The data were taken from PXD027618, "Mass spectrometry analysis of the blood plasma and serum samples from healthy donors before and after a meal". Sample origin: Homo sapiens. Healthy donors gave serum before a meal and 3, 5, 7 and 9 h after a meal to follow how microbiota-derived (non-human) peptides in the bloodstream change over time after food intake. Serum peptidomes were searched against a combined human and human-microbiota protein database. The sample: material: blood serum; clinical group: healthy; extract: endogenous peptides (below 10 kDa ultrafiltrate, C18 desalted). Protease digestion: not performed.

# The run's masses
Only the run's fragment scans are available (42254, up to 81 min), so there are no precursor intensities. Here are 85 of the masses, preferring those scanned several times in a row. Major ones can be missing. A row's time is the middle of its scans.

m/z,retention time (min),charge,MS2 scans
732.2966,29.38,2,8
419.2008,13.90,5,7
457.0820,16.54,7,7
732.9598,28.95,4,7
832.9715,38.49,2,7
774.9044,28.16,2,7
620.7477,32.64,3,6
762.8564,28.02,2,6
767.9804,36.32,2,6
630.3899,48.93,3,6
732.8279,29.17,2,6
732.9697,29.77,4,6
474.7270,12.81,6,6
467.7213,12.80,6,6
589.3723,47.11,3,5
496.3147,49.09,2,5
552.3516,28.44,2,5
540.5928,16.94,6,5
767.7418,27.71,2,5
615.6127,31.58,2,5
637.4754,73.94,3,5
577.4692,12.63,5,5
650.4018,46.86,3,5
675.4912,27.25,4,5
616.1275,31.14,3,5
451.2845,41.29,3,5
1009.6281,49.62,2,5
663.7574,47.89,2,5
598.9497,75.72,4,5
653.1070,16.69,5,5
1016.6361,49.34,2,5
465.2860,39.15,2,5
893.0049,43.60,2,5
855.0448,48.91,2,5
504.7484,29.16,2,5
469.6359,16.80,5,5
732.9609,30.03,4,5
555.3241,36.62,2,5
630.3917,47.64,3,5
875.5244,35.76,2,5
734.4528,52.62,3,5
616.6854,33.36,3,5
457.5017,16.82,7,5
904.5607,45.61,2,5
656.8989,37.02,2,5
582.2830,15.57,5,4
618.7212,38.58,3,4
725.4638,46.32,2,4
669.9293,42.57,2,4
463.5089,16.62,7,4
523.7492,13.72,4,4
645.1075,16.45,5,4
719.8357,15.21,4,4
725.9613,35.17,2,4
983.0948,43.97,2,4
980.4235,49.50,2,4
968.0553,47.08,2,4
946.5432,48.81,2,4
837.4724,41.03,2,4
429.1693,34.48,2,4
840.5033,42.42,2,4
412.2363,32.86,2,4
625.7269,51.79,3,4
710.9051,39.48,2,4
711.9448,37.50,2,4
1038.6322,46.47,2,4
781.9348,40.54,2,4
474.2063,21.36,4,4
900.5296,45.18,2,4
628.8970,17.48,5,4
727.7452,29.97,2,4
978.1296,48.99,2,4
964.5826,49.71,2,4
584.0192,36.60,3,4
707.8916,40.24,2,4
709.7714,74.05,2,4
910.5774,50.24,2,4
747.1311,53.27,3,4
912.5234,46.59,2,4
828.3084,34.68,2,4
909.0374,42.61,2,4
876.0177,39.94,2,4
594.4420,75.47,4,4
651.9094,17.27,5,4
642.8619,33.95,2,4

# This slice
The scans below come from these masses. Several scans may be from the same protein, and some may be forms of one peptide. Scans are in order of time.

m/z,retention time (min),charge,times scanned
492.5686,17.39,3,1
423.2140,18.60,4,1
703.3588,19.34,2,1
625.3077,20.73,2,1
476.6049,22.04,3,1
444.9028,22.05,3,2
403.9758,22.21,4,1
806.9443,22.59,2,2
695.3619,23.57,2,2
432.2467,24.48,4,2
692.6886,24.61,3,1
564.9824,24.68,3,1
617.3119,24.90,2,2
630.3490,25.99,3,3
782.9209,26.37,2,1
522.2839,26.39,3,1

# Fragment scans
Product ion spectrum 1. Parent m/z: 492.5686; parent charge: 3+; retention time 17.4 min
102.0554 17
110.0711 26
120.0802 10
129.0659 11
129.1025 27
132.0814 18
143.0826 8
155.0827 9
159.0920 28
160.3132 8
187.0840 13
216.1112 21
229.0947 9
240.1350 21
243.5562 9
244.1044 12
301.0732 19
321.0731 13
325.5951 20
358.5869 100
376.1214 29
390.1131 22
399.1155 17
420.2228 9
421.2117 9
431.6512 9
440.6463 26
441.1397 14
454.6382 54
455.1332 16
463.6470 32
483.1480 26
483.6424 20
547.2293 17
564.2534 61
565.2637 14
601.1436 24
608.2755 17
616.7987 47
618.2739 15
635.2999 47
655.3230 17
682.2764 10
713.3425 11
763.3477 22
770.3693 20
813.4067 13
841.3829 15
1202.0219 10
Plausible peptides:
1. GWNRQAGAAGSRMN [highly likely]
Source protein: Inter-alpha-trypsin inhibitor heavy chain H4 (ITIH4, Q14624)
What each peak is: 159.09: imm. W | 216.11: a2 | 244.10: b2 | 421.21: b8++ | 547.23: y5-NH3 | 564.25: y5 | 608.28: y12-NH3++ | 616.80: y12++ | 618.27: y6-NH3 | 635.30: y6 | 713.34: b6 | 763.35: y8 | 770.37: b7

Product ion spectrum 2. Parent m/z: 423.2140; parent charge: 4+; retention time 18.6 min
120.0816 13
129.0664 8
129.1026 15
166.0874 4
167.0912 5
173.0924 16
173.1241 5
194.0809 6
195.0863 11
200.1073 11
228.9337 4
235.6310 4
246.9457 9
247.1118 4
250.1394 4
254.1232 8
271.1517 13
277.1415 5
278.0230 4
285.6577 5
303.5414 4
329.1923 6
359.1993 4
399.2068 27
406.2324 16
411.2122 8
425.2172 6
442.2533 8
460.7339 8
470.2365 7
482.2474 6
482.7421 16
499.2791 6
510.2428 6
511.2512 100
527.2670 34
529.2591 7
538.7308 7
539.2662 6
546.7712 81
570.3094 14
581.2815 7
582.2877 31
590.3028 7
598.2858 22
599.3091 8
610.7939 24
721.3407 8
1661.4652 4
Plausible peptides:
1. NRQAGAAGSRMNFRPG [almost certain]
Source protein: Inter-alpha-trypsin inhibitor heavy chain H4 (ITIH4, Q14624)
What each peak is: 120.08: imm. F | 129.07: AG internal | 173.09: y2 | 200.11: b3++ | 235.63: b4++ | 254.12: b2-NH3 | 271.15: b2 | 329.19: y3 | 399.21: b3 | 482.74: y8++ | 510.24: b5-NH3 | 511.25: y9++ | 527.27: b5 | 546.77: y10++ | 581.28: b6-NH3 | 582.29: y11++ | 590.30: y5 | 610.79: y12++ | 721.34: y6

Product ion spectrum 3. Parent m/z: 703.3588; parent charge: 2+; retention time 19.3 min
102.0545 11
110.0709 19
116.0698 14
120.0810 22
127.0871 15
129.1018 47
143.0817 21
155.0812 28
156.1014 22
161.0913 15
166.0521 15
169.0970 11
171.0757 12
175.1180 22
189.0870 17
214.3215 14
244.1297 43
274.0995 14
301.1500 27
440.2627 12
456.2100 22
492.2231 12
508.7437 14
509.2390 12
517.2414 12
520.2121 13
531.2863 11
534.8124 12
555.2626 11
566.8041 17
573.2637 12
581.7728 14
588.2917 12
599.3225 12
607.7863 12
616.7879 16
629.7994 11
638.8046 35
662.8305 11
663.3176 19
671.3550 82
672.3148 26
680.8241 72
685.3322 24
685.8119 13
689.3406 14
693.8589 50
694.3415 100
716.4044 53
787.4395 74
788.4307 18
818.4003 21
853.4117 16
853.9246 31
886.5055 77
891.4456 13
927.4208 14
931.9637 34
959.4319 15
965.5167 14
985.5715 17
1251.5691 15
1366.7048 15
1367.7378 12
Plausible peptides:
1. GSEM[+15.9949]VVAGKLQDR [almost certain]
Source protein: Inter-alpha-trypsin inhibitor heavy chain H4 (ITIH4, Q14624)
What each peak is: 102.05: imm. E | 175.12: y1 | 274.10: b3 | 456.21: b5-CH4SO | 520.21: b5 | 531.29: y4 | 534.81: y10-CH4SO++ | 566.80: y10++ | 607.79: b12-NH3++ | 671.36: p-CH4SO++ | 694.34: p-H2O++ | 716.40: y6 | 787.44: y7 | 886.51: y8 | 985.57: y9

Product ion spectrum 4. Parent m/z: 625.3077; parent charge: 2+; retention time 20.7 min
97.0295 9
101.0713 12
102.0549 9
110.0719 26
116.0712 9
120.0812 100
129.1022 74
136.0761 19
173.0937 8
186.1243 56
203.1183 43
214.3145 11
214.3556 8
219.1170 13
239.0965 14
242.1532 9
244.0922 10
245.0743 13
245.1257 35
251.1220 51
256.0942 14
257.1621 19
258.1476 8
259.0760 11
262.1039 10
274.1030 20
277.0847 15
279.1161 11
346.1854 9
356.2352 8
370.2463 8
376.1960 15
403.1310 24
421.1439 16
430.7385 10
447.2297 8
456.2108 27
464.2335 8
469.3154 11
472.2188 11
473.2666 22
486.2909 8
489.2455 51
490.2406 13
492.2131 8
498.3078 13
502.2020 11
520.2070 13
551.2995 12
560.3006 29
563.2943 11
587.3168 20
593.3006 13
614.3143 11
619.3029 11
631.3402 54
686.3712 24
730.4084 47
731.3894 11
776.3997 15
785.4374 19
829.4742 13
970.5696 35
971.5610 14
Compared with scan 3, the neutral mass is about 156.10 Da lighter. Shared peaks include that scan's b3 and b5. Shifted by that mass: that scan's y6 to 560.30 (y5 here), y7 to 631.34 (y6 here), y8 to 730.41 (y7 here), y9 to 829.47 (y8 here).
Plausible peptides:
1. GSEM[+15.9949]VVAGKLQD [almost certain]
Source protein: Inter-alpha-trypsin inhibitor heavy chain H4 (ITIH4, Q14624)
What each peak is: 101.07: imm. Q | 102.05: imm. E | 244.09: y2-H2O | 245.07: y2-NH3 | 256.09: b3-H2O | 257.16: AGK internal | 262.10: y2 | 274.10: b3 | 370.25: KLQ internal | 403.13: b4-H2O | 421.14: b4 | 456.21: b5-CH4SO | 492.21: a5 | 502.20: b5-H2O | 520.21: b5 | 560.30: y5 | 614.31: y6-NH3 | 631.34: y6 | 730.41: y7 | 829.47: y8

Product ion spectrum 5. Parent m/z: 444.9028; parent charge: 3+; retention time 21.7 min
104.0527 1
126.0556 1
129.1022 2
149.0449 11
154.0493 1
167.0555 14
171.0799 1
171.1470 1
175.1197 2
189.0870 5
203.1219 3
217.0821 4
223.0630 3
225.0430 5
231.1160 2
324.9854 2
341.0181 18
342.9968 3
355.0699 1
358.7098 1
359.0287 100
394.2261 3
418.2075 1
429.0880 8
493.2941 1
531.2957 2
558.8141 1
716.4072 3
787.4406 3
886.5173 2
Compared with scan 3, this peptide measures about 73.02 Da lighter. The peaks in common include scan 3's y1, y4, y6, y7 and y8.
Plausible peptides:
1. SEMVVAGKLQDR [highly likely]
Source protein: Inter-alpha-trypsin inhibitor heavy chain H4 (ITIH4, Q14624)
What each peak is: 104.05: imm. M | 175.12: y1 | 189.09: a2 | 217.08: b2 | 358.71: y6++ | 394.23: y7++ | 418.21: y3 | 493.29: y9++ | 531.30: y4 | 558.81: y10++ | 716.41: y6 | 787.44: y7 | 886.52: y8

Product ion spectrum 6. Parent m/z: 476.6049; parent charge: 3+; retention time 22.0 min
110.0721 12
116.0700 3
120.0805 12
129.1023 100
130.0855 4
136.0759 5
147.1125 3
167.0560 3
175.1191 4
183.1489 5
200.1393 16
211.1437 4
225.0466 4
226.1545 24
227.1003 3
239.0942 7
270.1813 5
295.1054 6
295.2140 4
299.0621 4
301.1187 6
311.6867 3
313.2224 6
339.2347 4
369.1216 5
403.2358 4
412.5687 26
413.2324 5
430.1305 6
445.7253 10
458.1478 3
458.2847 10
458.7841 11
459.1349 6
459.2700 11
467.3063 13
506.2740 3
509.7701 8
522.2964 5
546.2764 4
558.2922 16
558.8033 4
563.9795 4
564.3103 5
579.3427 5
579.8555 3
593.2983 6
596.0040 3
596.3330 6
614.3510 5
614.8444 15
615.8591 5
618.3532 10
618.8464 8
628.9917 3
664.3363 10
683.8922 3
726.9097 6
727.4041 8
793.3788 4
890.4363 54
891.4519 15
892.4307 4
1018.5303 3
Plausible peptides:
1. AKIPKPEASFSPR [almost certain]
Source protein: Inter-alpha-trypsin inhibitor heavy chain H4 (ITIH4, Q14624)
What each peak is: 120.08: imm. F | 175.12: y1 | 200.14: b2 | 295.21: b3-H2O | 313.22: b3 | 445.73: y8++ | 506.27: y4 | 509.77: y9++ | 558.29: y10++ | 593.30: y5 | 614.84: y11++ | 618.35: b12-H2O++ | 618.85: b12-NH3++ | 664.34: y6 | 793.38: y7 | 890.44: y8 | 1018.53: y9

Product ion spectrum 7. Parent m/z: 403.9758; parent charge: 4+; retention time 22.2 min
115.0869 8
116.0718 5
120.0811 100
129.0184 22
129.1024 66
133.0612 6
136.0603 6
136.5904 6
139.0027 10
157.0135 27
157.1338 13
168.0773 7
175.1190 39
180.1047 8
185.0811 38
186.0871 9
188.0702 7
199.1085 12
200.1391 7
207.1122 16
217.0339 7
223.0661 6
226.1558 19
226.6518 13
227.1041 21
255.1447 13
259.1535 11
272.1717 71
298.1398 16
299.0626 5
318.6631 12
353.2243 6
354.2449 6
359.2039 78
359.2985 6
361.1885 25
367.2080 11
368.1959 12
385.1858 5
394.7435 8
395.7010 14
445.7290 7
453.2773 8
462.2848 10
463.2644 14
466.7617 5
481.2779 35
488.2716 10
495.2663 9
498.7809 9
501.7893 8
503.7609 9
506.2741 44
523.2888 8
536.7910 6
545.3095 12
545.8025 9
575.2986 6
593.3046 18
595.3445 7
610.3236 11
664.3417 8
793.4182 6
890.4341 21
Relative to scan 6, the neutral mass is about 185.08 Da heavier. Shared peaks include scan 6's y1, y4, y5, y6, y8 and y8++.
Plausible peptides:
1. QGAKIPKPEASFSPR [almost certain]
Source protein: Inter-alpha-trypsin inhibitor heavy chain H4 (ITIH4, Q14624)
What each peak is: 120.08: imm. F | 136.59: y2++ | 168.08: b2-H2O | 175.12: y1 | 180.10: y3++ | 186.09: b2 | 199.11: PE-CO internal | 200.14: AK internal | 226.16: PK internal | 227.10: PE internal | 255.14: y2-NH3 | 272.17: y2 | 298.14: PEA internal | 353.22: b7-H2O++ | 359.20: y3 | 367.21: b4-H2O | 368.20: b4-NH3 | 445.73: y8++ | 466.76: b9-NH3++ | 481.28: b5-NH3 | 501.79: b10-H2O++ | 506.27: y4 | 523.29: PKPEA internal | 545.31: b11-H2O++ | 545.80: b11-NH3++ | 575.30: y5-H2O | 593.30: y5 | 610.32: PKPEAS internal | 664.34: y6 | 890.43: y8

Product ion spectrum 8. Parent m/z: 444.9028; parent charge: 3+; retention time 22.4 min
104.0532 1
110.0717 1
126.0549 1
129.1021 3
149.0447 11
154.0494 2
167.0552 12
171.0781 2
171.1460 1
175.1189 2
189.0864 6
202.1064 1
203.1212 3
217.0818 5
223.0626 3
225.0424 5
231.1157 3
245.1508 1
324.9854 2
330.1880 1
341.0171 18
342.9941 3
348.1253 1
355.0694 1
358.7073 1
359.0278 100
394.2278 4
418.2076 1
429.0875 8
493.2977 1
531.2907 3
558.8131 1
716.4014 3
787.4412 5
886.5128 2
The same precursor as scan 5. The peaks in common include that scan's y4, y6, y6++, y7, y7++, y8, y9++ and y10++.
Plausible peptides:
1. SEMVVAGKLQDR [almost certain]
Source protein: Inter-alpha-trypsin inhibitor heavy chain H4 (ITIH4, Q14624)
What each peak is: 104.05: imm. M | 175.12: y1 | 189.09: a2 | 217.08: b2 | 348.13: b3 | 358.71: y6++ | 394.23: y7++ | 418.21: y3 | 493.30: y9++ | 531.29: y4 | 558.81: y10++ | 716.40: y6 | 787.44: y7 | 886.51: y8

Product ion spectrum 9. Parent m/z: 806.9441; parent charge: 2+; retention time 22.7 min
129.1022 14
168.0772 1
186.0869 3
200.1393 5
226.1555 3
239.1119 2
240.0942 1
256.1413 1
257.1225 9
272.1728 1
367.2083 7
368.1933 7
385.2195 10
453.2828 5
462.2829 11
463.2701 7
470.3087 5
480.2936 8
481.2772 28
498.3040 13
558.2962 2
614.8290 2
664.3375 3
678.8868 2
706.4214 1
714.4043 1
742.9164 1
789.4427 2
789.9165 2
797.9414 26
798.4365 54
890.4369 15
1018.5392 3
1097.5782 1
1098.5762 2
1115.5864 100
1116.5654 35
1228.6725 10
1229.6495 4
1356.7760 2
The same neutral mass as scan 7, at another charge. Shared peaks include scan 7's b2, y2, y6 and y8.
Plausible peptides:
1. QGAKIPKPEASFSPR [almost certain]
Source protein: Inter-alpha-trypsin inhibitor heavy chain H4 (ITIH4, Q14624)
What each peak is: 168.08: b2-H2O | 186.09: b2 | 200.14: AK internal | 226.16: PK internal | 239.11: b3-H2O | 240.09: b3-NH3 | 257.12: b3 | 272.17: y2 | 367.21: b4-H2O | 368.19: b4-NH3 | 385.22: b4 | 470.31: a5 | 480.29: b5-H2O | 481.28: b5-NH3 | 498.30: b5 | 558.30: y10++ | 664.34: y6 | 678.89: y12++ | 706.42: b7-NH3 | 714.40: y13++ | 742.92: y14++ | 797.94: p-H2O++ | 798.44: p-NH3++ | 890.44: y8 | 1018.54: y9 | 1097.58: y10-H2O | 1115.59: y10 | 1228.67: y11 | 1356.78: y12

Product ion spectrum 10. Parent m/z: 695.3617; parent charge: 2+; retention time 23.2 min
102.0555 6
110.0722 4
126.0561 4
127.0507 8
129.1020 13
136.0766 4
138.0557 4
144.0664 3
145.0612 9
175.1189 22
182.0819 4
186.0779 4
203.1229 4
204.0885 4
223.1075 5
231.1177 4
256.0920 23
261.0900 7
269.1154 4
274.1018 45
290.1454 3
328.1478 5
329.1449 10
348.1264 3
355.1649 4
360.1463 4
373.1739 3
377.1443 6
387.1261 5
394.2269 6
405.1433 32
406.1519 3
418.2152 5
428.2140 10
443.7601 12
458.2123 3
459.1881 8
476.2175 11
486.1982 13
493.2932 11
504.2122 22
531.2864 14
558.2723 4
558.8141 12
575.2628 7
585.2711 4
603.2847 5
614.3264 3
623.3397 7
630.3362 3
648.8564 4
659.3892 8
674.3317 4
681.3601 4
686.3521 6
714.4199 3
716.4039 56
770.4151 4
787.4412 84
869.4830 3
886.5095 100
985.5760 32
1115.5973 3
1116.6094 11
Against scan 3, the neutral mass is about 15.99 Da lighter. Shared peaks include scan 3's b3, y1, y4, y6, y7, y8 and y9. Moved by the same mass, divided by the ion's charge: scan 3's b5 to 504.21, y10++ to 558.81.
Plausible peptides:
1. GSEMVVAGKLQDR [almost certain]
Source protein: Inter-alpha-trypsin inhibitor heavy chain H4 (ITIH4, Q14624)
What each peak is: 102.06: imm. E | 127.05: b2-H2O | 145.06: b2 | 175.12: y1 | 203.12: MV-CO internal | 231.12: MV internal | 256.09: b3-H2O | 261.09: EM internal | 274.10: b3 | 290.15: y2 | 387.13: b4-H2O | 394.23: y7++ | 405.14: b4 | 443.76: y8++ | 476.22: a5 | 486.20: b5-H2O | 493.29: y9++ | 504.21: b5 | 531.29: y4 | 558.81: y10++ | 585.27: b6-H2O | 603.28: b6 | 614.33: y11-H2O++ | 623.34: y11++ | 659.39: y5 | 686.35: p-H2O++ | 716.40: y6 | 770.42: y7-NH3 | 787.44: y7 | 869.48: y8-NH3 | 886.51: y8 | 985.58: y9 | 1116.61: y10

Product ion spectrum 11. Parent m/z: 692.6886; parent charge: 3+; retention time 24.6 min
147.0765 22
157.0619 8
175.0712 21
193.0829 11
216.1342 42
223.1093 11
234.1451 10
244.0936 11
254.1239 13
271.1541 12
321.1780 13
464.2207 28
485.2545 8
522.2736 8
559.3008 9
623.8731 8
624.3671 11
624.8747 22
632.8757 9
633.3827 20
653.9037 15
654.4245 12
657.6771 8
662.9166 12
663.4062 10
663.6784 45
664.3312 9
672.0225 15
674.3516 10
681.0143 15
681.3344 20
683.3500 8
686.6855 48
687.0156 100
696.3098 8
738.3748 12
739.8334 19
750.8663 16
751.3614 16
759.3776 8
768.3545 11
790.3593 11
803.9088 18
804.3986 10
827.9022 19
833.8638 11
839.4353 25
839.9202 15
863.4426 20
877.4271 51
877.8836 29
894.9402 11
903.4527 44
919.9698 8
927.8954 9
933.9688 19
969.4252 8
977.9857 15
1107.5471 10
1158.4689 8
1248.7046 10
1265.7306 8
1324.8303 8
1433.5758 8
Compared with scan 2, this peptide measures about 386.22 Da heavier. Shared peaks include scan 2's b2. Moved by the same mass, divided by the ion's charge: scan 2's y2 to 559.30 (y6 here), y6 to 1107.55 (y10 here), y12++ to 803.91 (y16++ here).
Plausible peptides:
1. NRQAGAAGSRMNFRPGVLSS [highly likely]
Source protein: Inter-alpha-trypsin inhibitor heavy chain H4 (ITIH4, Q14624)
What each peak is: 175.07: y2-H2O | 193.08: y2 | 254.12: b2-NH3 | 271.15: b2 | 485.25: b10++ | 559.30: y6 | 681.33: b13++ | 686.69: p-H2O+++ | 687.02: p-NH3+++ | 750.87: b14-NH3++ | 751.36: b14-NH3++ isotope | 759.38: b14++ | 803.91: y16++ | 827.90: b16-NH3++ | 839.44: y17++ | 877.43: b17-NH3++ | 894.94: y18-NH3++ | 903.45: y18++ | 933.97: b18-NH3++ | 1107.55: y10

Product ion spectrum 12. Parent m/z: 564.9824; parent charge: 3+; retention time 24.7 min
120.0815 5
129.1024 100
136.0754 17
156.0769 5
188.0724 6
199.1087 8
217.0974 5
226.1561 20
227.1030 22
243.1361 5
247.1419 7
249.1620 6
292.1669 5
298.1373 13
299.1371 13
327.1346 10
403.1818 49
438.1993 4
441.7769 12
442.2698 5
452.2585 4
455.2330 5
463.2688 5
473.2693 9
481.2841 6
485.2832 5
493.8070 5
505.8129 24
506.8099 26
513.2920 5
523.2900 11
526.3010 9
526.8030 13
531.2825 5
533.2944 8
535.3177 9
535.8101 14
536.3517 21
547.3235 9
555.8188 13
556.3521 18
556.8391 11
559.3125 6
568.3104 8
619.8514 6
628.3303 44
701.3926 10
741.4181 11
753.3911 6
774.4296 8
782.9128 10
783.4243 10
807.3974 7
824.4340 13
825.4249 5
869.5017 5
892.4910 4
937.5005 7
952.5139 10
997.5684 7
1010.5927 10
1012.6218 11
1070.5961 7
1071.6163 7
Plausible peptides:
1. KYYLQGAKIPKPEAS [almost certain]
Source protein: Inter-alpha-trypsin inhibitor heavy chain H4 (ITIH4, Q14624)
What each peak is: 136.08: imm. Y | 292.17: b2 | 298.14: PEA internal | 403.18: y4 | 438.20: b3-NH3 | 455.23: b3 | 523.29: PKPEA internal | 531.28: y5 | 559.31: p-NH3+++ | 568.31: b4 | 619.85: y12++ | 628.33: y6 | 701.39: y13++ | 741.42: y7 | 753.39: b6 | 782.91: y14++ | 807.40: b7-NH3 | 824.43: b7 | 869.50: y8 | 952.51: b8 | 997.57: y10

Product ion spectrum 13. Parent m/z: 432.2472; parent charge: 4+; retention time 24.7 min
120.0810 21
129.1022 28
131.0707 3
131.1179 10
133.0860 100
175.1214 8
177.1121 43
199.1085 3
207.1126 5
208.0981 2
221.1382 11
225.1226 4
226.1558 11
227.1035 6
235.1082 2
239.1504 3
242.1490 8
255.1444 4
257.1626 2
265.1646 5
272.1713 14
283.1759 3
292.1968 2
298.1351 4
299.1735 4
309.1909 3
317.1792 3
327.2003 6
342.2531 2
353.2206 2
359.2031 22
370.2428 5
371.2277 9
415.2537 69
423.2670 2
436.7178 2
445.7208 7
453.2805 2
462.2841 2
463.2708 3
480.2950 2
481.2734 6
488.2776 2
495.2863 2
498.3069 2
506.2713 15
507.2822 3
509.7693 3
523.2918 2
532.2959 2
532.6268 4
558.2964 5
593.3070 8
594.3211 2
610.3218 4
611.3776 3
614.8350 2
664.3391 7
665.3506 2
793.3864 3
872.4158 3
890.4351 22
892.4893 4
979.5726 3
Compared with scan 7, this peptide measures about 113.09 Da heavier. Recurring here: scan 7's y1, y2, y3, y4, y5, y6, y8 and y8++. Moved by the same mass: that scan's b2 to 299.17 (b3 here).
Plausible peptides:
1. LQGAKIPKPEASFSPR [almost certain]
Source protein: Inter-alpha-trypsin inhibitor heavy chain H4 (ITIH4, Q14624)
What each peak is: 120.08: imm. F | 175.12: y1 | 225.12: b2-NH3 | 242.15: b2 | 255.14: y2-NH3 | 257.16: GAK internal | 272.17: y2 | 299.17: b3 | 359.20: y3 | 370.24: GAKI internal | 436.72: y8-H2O++ | 445.72: y8++ | 480.30: b5-H2O | 481.27: b5-NH3 | 498.31: b5 | 506.27: y4 | 509.77: y9++ | 558.30: y10++ | 593.31: y5 | 610.32: PKPEAS internal | 611.38: b6 | 614.84: y11++ | 664.34: y6 | 793.39: y7 | 872.42: y8-H2O | 890.44: y8

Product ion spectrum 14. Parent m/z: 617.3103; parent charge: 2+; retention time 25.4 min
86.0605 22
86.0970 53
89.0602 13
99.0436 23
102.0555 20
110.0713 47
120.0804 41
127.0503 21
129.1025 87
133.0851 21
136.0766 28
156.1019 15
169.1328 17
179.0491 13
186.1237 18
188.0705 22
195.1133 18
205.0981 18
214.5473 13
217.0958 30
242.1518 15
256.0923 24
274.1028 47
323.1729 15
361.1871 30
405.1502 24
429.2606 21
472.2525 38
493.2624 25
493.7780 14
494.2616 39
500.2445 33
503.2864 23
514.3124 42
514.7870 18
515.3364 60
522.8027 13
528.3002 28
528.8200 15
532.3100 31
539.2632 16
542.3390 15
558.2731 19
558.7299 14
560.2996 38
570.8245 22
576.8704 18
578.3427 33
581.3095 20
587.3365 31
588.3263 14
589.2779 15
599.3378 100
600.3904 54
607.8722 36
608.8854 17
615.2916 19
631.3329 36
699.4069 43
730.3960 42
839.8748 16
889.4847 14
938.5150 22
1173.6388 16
Compared with scan 4, the neutral mass is about 15.99 Da lighter. The peaks in common include scan 4's b3, y5, y6 and y7. Moved by the same mass: scan 4's b4 to 405.15.
Plausible peptides:
1. GSEMVVAGKLQD [almost certain]
Source protein: Inter-alpha-trypsin inhibitor heavy chain H4 (ITIH4, Q14624)
What each peak is: 86.10: imm. L/I | 102.06: imm. E | 127.05: b2-H2O | 256.09: b3-H2O | 274.10: b3 | 405.15: b4 | 472.25: y9-NH3++ | 503.29: y4 | 560.30: y5 | 631.33: y6 | 730.40: y7

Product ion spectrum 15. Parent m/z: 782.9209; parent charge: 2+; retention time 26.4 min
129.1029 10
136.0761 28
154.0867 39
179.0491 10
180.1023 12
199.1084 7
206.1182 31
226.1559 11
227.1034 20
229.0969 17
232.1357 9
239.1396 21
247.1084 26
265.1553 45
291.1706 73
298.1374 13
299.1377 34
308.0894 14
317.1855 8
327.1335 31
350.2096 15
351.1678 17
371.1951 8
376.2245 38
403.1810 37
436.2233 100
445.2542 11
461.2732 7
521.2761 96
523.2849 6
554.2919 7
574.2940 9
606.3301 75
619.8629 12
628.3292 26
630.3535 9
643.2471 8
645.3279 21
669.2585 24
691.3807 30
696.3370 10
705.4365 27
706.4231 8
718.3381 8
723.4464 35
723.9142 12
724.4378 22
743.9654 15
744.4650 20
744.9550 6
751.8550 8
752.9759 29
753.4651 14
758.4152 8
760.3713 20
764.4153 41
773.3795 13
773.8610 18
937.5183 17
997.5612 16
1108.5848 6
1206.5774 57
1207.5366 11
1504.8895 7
Against scan 12, the neutral mass is about 128.10 Da lighter. Recurring here: scan 12's y4, y6, y10 and y12++. Moved by the same mass: that scan's b3 to 327.13 (b2 here), b7 to 696.34 (b6 here).
Plausible peptides:
1. YYLQGAKIPKPEAS [highly likely]
Source protein: Inter-alpha-trypsin inhibitor heavy chain H4 (ITIH4, Q14624)
What each peak is: 136.08: imm. Y | 299.14: a2 | 327.13: b2 | 403.18: y4 | 619.86: y12++ | 628.33: y6 | 630.35: b11++ | 696.34: b6 | 937.52: b8 | 997.56: y10 | 1108.58: y11-NH3

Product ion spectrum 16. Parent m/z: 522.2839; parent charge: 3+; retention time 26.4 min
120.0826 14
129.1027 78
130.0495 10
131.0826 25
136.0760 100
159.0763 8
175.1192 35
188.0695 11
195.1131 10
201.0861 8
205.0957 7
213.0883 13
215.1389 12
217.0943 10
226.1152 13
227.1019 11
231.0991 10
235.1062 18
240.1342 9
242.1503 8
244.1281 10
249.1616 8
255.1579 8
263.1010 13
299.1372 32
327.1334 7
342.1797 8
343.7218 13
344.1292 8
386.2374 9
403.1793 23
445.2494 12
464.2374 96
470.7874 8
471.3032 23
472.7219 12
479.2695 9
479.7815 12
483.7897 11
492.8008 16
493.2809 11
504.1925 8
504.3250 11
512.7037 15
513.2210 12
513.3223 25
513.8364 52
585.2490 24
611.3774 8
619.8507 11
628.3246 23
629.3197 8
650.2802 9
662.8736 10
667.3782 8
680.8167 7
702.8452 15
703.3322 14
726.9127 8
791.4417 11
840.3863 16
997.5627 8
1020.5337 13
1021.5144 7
Same neutral mass as scan 15, in a different charge state and at about the same time. Shared peaks include that scan's b2, y4, y6, y10 and y12++.
Plausible peptides:
1. YYLQGAKIPKPEAS [highly likely]
Source protein: Inter-alpha-trypsin inhibitor heavy chain H4 (ITIH4, Q14624)
What each peak is: 136.08: imm. Y | 159.08: y2-H2O | 299.14: a2 | 327.13: b2 | 403.18: y4 | 619.85: y12++ | 628.32: y6 | 997.56: y10

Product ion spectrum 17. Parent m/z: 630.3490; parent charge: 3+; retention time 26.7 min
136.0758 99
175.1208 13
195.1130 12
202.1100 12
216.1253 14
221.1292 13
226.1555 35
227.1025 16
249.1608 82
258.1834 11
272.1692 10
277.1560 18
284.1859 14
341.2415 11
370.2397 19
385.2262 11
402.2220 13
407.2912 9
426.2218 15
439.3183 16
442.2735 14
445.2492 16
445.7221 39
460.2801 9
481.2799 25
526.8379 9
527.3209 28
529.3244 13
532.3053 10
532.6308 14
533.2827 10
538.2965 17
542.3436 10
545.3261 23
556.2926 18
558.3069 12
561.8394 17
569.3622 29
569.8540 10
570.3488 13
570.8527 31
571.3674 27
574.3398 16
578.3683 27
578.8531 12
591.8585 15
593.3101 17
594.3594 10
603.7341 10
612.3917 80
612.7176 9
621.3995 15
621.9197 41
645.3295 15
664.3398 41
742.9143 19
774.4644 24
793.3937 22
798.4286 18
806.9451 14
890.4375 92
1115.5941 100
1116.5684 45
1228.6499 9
Compared with scan 13, the neutral mass is about 163.07 Da heavier. Shared peaks include that scan's y1, y2, y5, y6, y7, y8, y8++ and y10++.
Plausible peptides:
1. YLQGAKIPKPEASFSPR [almost certain]
Source protein: Inter-alpha-trypsin inhibitor heavy chain H4 (ITIH4, Q14624)
What each peak is: 136.08: imm. Y | 175.12: y1 | 226.16: PK internal | 227.10: PE internal | 249.16: a2 | 272.17: y2 | 277.16: b2 | 445.72: y8++ | 538.30: y15+++ | 558.31: y10++ | 593.31: y5 | 664.34: y6 | 742.91: y14++ | 774.46: b7 | 793.39: y7 | 798.43: y15-NH3++ | 806.95: y15++ | 890.44: y8 | 1115.59: y10 | 1228.65: y11

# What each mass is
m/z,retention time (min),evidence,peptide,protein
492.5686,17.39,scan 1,GWNRQAGAAGSRMN,ITIH4
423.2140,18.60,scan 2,NRQAGAAGSRMNFRPG,ITIH4
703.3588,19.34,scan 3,GSEM[+15.9949]VVAGKLQDR,ITIH4
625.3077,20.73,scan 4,GSEM[+15.9949]VVAGKLQD,ITIH4
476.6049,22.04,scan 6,AKIPKPEASFSPR,ITIH4
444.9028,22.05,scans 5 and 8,SEMVVAGKLQDR,ITIH4
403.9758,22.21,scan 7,QGAKIPKPEASFSPR,ITIH4
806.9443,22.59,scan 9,QGAKIPKPEASFSPR,ITIH4
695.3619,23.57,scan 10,GSEMVVAGKLQDR,ITIH4
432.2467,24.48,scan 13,LQGAKIPKPEASFSPR,ITIH4
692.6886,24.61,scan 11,NRQAGAAGSRMNFRPGVLSS,ITIH4
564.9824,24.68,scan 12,KYYLQGAKIPKPEAS,ITIH4
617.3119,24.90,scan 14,GSEMVVAGKLQD,ITIH4
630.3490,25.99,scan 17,YLQGAKIPKPEASFSPR,ITIH4
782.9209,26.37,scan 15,YYLQGAKIPKPEAS,ITIH4
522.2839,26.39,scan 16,YYLQGAKIPKPEAS,ITIH4

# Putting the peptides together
- Scans 1, 2, 3, 4, 5, 6, 7, 8, 9, 10, 11, 12, 13, 14, 15, 16 and 17: 12 peptides of Inter-alpha-trypsin inhibitor heavy chain H4 (ITIH4, Q14624). These scans cover residues 488-500, 626-644 and 646-667 of its 930 residues.